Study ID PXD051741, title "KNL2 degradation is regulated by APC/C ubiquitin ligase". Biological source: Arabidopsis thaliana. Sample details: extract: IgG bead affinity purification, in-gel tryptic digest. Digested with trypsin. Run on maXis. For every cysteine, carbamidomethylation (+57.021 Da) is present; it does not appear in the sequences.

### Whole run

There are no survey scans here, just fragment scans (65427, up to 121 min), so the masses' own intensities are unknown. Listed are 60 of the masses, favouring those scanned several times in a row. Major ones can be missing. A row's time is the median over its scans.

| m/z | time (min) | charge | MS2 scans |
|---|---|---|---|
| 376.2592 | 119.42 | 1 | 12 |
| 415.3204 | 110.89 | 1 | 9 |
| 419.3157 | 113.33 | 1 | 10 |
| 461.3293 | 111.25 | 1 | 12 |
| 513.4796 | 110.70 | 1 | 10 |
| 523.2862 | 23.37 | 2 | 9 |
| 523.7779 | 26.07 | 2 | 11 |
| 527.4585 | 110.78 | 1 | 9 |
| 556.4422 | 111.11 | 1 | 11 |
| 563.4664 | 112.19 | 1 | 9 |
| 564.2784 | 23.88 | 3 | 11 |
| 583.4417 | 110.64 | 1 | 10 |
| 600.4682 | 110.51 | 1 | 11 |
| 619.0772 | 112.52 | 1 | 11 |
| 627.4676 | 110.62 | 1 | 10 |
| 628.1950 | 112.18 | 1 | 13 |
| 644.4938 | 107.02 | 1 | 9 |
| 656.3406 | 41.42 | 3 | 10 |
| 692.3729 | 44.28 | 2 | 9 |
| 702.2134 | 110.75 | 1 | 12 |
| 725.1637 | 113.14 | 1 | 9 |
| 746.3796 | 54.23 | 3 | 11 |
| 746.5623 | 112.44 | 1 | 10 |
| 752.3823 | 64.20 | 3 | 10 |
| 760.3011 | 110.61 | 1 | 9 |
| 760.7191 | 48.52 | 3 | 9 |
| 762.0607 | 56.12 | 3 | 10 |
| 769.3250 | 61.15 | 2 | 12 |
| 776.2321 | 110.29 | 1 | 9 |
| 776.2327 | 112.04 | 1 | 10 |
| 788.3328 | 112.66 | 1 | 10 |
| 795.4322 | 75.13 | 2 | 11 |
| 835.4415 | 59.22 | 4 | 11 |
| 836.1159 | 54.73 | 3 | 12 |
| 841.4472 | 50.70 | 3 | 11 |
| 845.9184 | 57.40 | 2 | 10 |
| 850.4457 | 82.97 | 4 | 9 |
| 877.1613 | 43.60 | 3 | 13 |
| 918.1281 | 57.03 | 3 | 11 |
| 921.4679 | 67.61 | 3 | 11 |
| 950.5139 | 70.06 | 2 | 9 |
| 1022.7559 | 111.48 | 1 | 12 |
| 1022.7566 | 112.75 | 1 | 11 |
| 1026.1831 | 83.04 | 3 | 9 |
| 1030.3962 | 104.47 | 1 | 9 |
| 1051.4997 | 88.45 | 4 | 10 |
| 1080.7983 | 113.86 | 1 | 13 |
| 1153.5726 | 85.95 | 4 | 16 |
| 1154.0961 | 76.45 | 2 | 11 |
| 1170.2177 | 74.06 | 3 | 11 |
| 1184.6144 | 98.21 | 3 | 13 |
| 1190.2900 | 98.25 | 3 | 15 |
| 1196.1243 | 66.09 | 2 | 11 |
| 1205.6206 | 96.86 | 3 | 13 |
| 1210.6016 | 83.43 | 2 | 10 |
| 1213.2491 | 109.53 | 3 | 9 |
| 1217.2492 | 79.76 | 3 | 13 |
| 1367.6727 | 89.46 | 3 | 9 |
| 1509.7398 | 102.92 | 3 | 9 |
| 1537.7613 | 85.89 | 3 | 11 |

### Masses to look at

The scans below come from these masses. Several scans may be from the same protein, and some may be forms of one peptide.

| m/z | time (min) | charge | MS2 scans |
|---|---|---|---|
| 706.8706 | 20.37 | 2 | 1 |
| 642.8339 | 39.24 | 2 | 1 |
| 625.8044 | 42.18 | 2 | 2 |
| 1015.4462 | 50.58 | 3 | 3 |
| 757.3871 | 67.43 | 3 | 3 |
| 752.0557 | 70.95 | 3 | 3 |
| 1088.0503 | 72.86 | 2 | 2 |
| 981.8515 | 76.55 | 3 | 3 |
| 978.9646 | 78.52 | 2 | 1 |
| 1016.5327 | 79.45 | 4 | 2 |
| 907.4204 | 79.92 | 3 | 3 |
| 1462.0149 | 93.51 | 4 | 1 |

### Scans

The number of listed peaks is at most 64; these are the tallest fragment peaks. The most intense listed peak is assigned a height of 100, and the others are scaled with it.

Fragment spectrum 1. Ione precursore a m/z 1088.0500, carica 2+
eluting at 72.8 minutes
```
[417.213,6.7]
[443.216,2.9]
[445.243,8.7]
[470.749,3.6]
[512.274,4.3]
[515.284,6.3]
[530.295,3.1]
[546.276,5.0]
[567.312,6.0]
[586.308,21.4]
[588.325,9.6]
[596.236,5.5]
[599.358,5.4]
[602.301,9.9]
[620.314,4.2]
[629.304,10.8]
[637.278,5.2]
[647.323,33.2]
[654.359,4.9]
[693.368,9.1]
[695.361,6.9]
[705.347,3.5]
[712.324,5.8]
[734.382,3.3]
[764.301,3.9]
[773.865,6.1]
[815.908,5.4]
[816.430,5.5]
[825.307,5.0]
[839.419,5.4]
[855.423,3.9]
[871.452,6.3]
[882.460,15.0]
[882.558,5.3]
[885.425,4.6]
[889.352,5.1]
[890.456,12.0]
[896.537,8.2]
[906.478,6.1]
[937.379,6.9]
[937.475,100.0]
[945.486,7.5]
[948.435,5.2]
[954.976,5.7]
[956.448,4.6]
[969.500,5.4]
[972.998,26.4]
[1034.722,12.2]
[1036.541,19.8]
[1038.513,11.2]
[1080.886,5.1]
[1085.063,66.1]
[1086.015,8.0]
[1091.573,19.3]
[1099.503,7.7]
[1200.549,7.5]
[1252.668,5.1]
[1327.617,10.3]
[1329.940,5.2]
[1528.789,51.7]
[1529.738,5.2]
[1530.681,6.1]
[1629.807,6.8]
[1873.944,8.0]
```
Candidate: VMAPFTPFFTETLYQNLR (confidence 0.90)
From: Isoleucine--tRNA ligase, cytoplasmic (At4g10320, F4JLM5)
Fragment annotation: internal APFT 417.213 | b5 546.276 | b6-H2O 629.304 | b6 647.323 | y5 693.368 | y15++ 937.475 | y16++ 972.998 | y8 1036.541 | b9 1038.513 | y12 1528.789 | y13 1629.807 | y15 1873.944

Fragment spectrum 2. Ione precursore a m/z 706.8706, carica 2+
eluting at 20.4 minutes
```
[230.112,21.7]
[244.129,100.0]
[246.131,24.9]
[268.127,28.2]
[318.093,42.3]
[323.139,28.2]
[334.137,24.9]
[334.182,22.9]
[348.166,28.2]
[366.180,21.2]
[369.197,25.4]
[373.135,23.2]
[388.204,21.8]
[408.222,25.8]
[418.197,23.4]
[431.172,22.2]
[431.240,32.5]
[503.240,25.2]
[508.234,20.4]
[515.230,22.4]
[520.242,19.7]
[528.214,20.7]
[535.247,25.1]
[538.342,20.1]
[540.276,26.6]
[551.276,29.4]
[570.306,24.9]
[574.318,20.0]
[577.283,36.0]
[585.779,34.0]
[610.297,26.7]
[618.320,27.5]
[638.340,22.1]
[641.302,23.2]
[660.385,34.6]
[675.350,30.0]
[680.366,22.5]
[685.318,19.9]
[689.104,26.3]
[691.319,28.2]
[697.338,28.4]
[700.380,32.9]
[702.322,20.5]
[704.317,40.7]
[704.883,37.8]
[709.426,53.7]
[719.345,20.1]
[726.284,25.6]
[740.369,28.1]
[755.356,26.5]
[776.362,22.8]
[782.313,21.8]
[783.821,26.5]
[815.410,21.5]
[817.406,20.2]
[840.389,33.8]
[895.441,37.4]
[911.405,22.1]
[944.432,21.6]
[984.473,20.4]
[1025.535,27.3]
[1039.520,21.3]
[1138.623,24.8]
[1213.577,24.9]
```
Candidate: HHIDHITIPSSR (confidence 0.90)
From: Isoleucine--tRNA ligase, cytoplasmic (At4g10320, F4JLM5)
Fragment annotation: b3 388.204 | b4 503.240 | y11++ 638.340 | y9 1025.535 | y10 1138.623

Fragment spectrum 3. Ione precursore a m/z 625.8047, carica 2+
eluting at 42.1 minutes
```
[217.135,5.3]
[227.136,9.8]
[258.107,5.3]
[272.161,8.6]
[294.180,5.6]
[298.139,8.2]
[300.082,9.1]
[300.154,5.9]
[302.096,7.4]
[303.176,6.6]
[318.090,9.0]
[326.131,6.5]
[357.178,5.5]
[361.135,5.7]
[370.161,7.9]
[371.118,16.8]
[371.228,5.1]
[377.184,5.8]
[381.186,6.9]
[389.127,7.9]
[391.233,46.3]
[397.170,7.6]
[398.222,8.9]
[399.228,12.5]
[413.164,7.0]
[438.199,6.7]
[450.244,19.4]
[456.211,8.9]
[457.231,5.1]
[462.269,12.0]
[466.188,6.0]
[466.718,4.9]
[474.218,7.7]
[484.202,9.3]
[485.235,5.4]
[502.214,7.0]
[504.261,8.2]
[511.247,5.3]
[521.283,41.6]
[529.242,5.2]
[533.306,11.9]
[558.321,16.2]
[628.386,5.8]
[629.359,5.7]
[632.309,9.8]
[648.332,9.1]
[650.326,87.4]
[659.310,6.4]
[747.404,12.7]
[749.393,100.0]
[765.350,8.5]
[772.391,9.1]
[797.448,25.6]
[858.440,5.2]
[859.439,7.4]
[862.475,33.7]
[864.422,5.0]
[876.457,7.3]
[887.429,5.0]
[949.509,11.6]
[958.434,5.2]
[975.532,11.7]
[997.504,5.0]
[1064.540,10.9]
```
Candidate: ADDSLVEAGFAR (confidence 0.99)
From: Isoleucine--tRNA ligase, cytoplasmic (At4g10320, F4JLM5)
Fragment annotation: internal EAG 258.107 | internal DDS-H2O 300.082 | internal VEA 300.154 | b3 302.096 | internal DDS 318.090 | internal VEAG 357.178 | a4 361.135 | b4-H2O 371.118 | b4 389.127 | y4 450.244 | a5 474.218 | b5-H2O 484.202 | b5 502.214 | y5-NH3 504.261 | y5 521.283 | y6-H2O 632.309 | y6 650.326 | y7 749.393 | y8 862.475 | y9 949.509 | y10 1064.540

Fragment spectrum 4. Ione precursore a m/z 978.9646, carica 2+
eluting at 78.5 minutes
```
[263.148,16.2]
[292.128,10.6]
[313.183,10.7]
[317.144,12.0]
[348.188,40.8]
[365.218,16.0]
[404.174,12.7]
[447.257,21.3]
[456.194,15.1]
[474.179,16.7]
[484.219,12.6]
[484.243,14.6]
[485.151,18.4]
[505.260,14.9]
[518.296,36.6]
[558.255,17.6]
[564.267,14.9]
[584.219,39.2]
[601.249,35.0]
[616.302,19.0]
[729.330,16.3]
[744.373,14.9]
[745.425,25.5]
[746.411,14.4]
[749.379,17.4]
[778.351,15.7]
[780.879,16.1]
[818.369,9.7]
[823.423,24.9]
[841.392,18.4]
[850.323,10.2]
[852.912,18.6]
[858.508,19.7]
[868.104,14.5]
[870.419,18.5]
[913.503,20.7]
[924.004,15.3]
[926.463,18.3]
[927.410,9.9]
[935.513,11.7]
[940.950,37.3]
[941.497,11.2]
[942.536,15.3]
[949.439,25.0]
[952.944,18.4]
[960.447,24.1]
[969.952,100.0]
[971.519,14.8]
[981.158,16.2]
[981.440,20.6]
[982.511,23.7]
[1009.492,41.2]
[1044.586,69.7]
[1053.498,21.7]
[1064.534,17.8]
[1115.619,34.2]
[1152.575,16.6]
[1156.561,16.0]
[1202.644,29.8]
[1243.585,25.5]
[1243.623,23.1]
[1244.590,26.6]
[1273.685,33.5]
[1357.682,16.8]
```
Candidate: QEEDVLSFWTEIDAFK (confidence 0.90)
From: Isoleucine--tRNA ligase, cytoplasmic (At4g10320, F4JLM5)
Fragment annotation: y3-NH3 348.188 | y3 365.218 | internal VLSF 447.257 | b4-NH3 485.151 | y8++ 505.260 | b5-NH3 584.219 | b5 601.249 | y7 823.423 | p-H2O++ 969.952 | y8 1009.492 | y9 1156.561 | y10 1243.585 | y10 M+1 1244.590

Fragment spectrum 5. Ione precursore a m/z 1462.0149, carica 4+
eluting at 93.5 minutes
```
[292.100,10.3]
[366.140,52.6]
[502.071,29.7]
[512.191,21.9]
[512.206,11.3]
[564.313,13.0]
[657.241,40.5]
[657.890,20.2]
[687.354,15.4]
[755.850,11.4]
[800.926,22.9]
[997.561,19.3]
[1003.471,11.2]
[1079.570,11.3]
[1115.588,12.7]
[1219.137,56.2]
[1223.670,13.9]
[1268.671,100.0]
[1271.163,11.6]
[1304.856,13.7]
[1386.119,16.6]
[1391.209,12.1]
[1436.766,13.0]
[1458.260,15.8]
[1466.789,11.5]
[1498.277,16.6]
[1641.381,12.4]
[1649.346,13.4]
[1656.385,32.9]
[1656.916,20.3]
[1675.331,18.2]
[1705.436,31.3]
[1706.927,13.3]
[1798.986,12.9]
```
Candidate: unassigned

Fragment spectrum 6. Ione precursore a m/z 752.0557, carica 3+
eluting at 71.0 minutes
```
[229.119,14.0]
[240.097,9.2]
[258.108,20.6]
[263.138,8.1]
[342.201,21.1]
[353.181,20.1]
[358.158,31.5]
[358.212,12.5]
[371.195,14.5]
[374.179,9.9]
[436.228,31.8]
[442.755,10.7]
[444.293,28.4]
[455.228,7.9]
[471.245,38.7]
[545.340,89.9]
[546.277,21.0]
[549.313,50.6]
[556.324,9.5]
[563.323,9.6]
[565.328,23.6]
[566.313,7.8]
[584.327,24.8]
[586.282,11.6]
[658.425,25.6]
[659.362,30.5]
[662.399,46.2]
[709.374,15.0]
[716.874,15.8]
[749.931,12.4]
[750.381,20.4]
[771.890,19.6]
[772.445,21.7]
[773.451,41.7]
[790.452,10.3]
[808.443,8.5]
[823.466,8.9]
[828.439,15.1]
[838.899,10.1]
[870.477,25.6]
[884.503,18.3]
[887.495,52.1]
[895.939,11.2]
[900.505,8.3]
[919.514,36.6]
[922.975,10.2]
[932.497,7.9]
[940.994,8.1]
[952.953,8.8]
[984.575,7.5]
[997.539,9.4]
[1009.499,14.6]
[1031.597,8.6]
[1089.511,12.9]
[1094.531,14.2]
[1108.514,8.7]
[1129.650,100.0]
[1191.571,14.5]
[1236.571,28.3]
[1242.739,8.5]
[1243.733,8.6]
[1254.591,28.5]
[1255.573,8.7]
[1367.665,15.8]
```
Candidate: EMIVVHPDADFLNDITGVLR (confidence 0.90)
From: Isoleucine--tRNA ligase, cytoplasmic (At4g10320, F4JLM5)
Fragment annotation: internal DI 229.119 | b3 374.179 | y4 444.293 | b4-H2O 455.228 | y5 545.340 | y10-H2O++ 565.328 | y6 658.425 | b6 709.374 | y7 773.451 | y8-NH3 870.477 | y8 887.495 | y17++ 940.994 | y18++ 997.539 | b10-H2O 1089.511 | b11-H2O 1236.571 | b11 1254.591 | b12 1367.665

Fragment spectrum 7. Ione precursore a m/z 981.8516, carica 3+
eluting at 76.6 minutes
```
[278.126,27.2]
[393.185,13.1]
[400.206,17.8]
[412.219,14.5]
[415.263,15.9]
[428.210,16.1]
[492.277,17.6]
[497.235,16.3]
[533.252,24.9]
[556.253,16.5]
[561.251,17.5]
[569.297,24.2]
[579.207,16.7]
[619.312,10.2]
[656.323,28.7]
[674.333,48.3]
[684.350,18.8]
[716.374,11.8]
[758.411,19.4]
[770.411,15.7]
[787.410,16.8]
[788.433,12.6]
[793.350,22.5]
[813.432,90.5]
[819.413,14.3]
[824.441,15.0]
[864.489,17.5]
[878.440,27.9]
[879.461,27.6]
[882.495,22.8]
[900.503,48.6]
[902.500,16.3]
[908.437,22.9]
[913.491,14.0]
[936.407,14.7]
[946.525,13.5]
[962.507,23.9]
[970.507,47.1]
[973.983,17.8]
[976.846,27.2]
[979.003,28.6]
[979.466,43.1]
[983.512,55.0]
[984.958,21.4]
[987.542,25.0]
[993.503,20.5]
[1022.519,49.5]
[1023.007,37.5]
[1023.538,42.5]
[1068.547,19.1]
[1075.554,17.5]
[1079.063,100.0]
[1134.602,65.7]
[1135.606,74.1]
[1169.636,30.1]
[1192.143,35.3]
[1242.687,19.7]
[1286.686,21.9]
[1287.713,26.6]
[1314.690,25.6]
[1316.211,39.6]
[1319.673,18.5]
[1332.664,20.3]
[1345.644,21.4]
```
Candidate: DSIGSTLLLSSLMPSHAVIIADETFTPK (confidence 0.90)
From: Isoleucine--tRNA ligase, cytoplasmic (At4g10320, F4JLM5)
Fragment annotation: internal PSHA 393.185 | y4 492.277 | a6 533.252 | b6 561.251 | b7-H2O 656.323 | b7 674.333 | b8 787.410 | y15++ 813.432 | b9-H2O 882.495 | b9 900.503 | y8 908.437 | y18-NH3++ 970.507 | y18++ 979.003 | b10 987.542 | y19++ 1022.519 | y20++ 1079.063 | y10 1134.602 | y21++ 1135.606 | b12-H2O 1169.636 | y22++ 1192.143 | y23++ 1242.687 | y12-H2O 1286.686 | y25++ 1314.690

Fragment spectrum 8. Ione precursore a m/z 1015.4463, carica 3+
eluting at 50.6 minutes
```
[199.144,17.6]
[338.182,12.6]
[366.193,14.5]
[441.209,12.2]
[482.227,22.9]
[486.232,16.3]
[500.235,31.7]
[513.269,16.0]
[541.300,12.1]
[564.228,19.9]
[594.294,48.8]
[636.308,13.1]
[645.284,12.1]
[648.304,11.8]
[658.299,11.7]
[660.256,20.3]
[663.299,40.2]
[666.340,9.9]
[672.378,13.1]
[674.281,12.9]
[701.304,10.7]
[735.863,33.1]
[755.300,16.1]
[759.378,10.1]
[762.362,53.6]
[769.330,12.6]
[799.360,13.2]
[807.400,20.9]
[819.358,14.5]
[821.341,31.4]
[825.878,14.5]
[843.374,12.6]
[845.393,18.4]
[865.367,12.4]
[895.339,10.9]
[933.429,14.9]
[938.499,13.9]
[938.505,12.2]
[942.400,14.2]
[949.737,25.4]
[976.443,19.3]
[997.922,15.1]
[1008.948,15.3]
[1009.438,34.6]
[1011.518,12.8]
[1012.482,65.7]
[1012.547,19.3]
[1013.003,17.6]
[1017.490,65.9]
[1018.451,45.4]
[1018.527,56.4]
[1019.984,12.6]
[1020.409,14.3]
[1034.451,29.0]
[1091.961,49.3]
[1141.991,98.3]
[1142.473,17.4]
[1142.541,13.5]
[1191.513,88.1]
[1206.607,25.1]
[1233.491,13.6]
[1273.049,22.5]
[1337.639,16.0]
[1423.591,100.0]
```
Candidate: VVADDYVTDDSGTGIVHCAPAFGEDDYR (confidence 0.60); or anything else (confidence 0.40)
From: Isoleucine--tRNA ligase, cytoplasmic (At4g10320, F4JLM5), if the peptide is right
Fragment annotation: b2 199.144 | y2 338.182 | b5-H2O 482.227 | b5 500.235 | b6-H2O 645.284 | b6 663.299 | b7 762.362 | b8-H2O 845.393 | y18++ 976.443 | p-H2O+++ 1009.438 | y21++ 1141.991 | y22++ 1191.513 | y23++ 1273.049 | y26++ 1423.591

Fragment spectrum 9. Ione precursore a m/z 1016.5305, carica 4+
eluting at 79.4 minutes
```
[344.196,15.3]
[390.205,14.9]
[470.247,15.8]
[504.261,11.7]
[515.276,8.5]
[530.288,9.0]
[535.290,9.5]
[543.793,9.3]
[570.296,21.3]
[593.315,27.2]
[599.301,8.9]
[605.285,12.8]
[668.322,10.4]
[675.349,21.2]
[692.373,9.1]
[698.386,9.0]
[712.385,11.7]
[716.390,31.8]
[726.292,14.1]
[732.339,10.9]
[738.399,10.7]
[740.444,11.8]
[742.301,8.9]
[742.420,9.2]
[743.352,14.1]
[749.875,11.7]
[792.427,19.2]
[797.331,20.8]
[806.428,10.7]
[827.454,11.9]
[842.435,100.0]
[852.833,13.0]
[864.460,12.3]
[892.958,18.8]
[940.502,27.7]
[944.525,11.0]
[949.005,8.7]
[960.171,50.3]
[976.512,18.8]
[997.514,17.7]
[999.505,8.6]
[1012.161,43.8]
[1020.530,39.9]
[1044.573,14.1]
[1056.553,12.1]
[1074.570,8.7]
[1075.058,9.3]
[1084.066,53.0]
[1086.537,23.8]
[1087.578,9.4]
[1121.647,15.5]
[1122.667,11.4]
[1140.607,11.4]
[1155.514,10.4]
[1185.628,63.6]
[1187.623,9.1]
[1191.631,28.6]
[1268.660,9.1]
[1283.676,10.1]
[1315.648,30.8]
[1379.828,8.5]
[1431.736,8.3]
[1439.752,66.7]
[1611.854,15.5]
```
Candidate: RLETEGGVPFVPTDLATIQSANILDQWIHSATQSLVR (confidence 0.90)
From: Isoleucine--tRNA ligase, cytoplasmic (At4g10320, F4JLM5)
Fragment annotation: internal VPF 344.196 | b9++ 470.247 | b11++ 593.315 | internal PTDLAT 599.301 | b13++ 692.373 | b14++ 749.875 | b15++ 806.428 | b8 842.435 | b18-NH3++ 940.502 | b18++ 949.005 | y26+++ 960.171 | y17++ 976.512 | b20++ 1056.553 | y29+++ 1074.570 | y19-H2O++ 1075.058 | y19++ 1084.066 | y20++ 1140.607 | b11 1185.628 | y26++ 1439.752 | b15 1611.854

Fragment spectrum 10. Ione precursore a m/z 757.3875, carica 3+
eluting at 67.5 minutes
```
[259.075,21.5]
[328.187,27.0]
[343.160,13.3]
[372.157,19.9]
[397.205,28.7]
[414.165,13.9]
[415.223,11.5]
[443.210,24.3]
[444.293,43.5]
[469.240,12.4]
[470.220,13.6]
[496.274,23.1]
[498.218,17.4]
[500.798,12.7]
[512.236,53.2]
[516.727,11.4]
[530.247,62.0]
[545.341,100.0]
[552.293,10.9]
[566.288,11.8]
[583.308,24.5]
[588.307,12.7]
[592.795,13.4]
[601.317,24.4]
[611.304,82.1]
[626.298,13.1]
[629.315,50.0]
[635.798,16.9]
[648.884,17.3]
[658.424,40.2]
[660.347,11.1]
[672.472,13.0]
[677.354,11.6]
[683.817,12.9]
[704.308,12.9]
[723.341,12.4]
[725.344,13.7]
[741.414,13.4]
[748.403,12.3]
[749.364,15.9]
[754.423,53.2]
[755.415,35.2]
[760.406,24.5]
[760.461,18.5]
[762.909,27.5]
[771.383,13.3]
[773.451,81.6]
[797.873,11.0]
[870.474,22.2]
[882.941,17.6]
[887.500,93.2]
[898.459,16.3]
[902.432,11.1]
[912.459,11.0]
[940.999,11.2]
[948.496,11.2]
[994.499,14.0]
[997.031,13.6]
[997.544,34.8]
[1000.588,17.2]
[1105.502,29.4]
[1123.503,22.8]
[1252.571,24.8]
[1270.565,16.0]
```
Compared with scan 6, the neutral mass is about 16.00 Da heavier. Recurring here: that scan's y4, y5, y6, y7, y8, y17++ and y18++. Shifted by that mass: that scan's b11 to 1270.565.
Candidate: EM(+15.99)IVVHPDADFLNDITGVLR (confidence 0.99)
From: Isoleucine--tRNA ligase, cytoplasmic (At4g10320, F4JLM5)
Fragment annotation: b2-H2O 259.075 | internal LND 343.160 | b3-H2O 372.157 | y4 444.293 | y9++ 500.798 | y5 545.341 | b5 588.307 | b11++ 635.798 | y6 658.424 | b13++ 749.364 | y7 773.451 | b14-H2O++ 797.873 | y8-NH3 870.474 | y16-NH3++ 882.941 | y8 887.500 | y17++ 940.999 | y18++ 997.544 | y9 1000.588 | b10-H2O 1105.502 | b10 1123.503 | b11-H2O 1252.571 | b11 1270.565

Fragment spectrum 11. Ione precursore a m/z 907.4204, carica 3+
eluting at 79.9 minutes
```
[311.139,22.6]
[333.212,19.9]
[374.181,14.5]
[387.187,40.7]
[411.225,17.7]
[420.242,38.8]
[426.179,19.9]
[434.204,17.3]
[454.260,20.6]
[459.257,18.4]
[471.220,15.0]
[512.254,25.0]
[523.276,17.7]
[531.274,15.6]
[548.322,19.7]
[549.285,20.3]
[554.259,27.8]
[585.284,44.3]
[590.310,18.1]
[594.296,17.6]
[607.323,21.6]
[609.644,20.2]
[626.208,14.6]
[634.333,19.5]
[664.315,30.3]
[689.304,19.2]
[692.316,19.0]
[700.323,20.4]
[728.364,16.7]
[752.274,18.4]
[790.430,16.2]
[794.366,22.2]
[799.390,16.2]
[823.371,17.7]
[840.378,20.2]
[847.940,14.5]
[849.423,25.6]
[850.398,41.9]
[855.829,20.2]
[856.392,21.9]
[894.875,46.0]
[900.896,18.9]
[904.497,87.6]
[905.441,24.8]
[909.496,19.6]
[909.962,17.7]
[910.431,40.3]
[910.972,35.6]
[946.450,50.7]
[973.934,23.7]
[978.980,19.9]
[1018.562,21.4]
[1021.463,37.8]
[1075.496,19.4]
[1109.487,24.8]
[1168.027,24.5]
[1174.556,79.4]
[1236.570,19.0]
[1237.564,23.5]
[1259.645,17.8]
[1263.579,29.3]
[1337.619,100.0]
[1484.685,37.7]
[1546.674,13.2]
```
Candidate: SGLEPTDFVEVYFQSLDEDESVSK (confidence 0.99)
From: Isoleucine--tRNA ligase, cytoplasmic (At4g10320, F4JLM5)
Fragment annotation: y3 333.212 | b4 387.187 | y4 420.242 | y5-H2O 531.274 | y5 549.285 | b6 585.284 | y6 664.315 | y12++ 692.316 | b7 700.323 | y14++ 823.371 | b9 946.450 | y9 1021.463 | b10 1075.496 | b11 1174.556 | y11 1236.570 | y11 M+1 1237.564 | b12 1337.619 | b13 1484.685 | y13 1546.674

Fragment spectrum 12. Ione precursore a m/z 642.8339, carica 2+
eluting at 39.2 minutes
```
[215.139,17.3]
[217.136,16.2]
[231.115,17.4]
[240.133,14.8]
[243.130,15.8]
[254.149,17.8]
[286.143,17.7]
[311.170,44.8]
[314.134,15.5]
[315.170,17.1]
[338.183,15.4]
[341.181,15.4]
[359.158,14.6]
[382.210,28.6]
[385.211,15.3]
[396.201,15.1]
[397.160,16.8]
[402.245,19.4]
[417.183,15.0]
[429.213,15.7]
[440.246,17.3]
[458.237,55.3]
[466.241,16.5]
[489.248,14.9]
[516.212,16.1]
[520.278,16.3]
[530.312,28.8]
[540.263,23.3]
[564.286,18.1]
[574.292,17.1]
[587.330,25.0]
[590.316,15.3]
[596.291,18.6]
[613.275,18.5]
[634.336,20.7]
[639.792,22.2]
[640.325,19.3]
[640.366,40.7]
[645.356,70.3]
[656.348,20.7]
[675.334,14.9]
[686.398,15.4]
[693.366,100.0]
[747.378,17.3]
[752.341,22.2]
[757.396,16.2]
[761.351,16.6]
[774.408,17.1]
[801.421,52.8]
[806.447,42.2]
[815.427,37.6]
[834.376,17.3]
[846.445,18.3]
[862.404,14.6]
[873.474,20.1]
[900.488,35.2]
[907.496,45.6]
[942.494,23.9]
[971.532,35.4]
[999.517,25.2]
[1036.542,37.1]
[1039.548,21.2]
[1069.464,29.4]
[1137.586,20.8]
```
Candidate: FTETLYQNLR (confidence 0.99)
From: Isoleucine--tRNA ligase, cytoplasmic (At4g10320, F4JLM5)
Fragment annotation: b2-H2O 231.115 | y3 402.245 | b5-H2O 574.292 | y5 693.366 | y6 806.447 | y7 907.496 | y8 1036.542 | y9 1137.586

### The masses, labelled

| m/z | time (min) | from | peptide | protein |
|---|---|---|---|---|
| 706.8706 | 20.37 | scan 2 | HHIDHITIPSSR | At4g10320 |
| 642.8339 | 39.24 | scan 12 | FTETLYQNLR | At4g10320 |
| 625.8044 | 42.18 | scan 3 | ADDSLVEAGFAR | At4g10320 |
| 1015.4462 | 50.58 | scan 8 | VVADDYVTDDSGTGIVHCAPAFGEDDYR (uncertain) | At4g10320, if the peptide is right |
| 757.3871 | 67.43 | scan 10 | EM(+15.99)IVVHPDADFLNDITGVLR | At4g10320 |
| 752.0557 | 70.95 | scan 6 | EMIVVHPDADFLNDITGVLR | At4g10320 |
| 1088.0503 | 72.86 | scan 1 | VMAPFTPFFTETLYQNLR | At4g10320 |
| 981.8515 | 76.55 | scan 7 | DSIGSTLLLSSLMPSHAVIIADETFTPK | At4g10320 |
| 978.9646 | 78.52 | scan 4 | QEEDVLSFWTEIDAFK | At4g10320 |
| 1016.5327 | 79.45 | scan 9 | RLETEGGVPFVPTDLATIQSANILDQWIHSATQSLVR | At4g10320 |
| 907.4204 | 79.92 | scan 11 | SGLEPTDFVEVYFQSLDEDESVSK | At4g10320 |
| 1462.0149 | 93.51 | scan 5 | unknown | - |

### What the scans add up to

- Scans 1, 2, 3, 4, 6, 7, 9, 10, 11 and 12: 9 peptides of Isoleucine--tRNA ligase, cytoplasmic (At4g10320, F4JLM5). These scans cover residues 15-30, 531-542, 701-737, 800-817, 874-893, 1003-1014, 1027-1050 and 1062-1089 of its 1190 residues. Scan 8 may belong here too.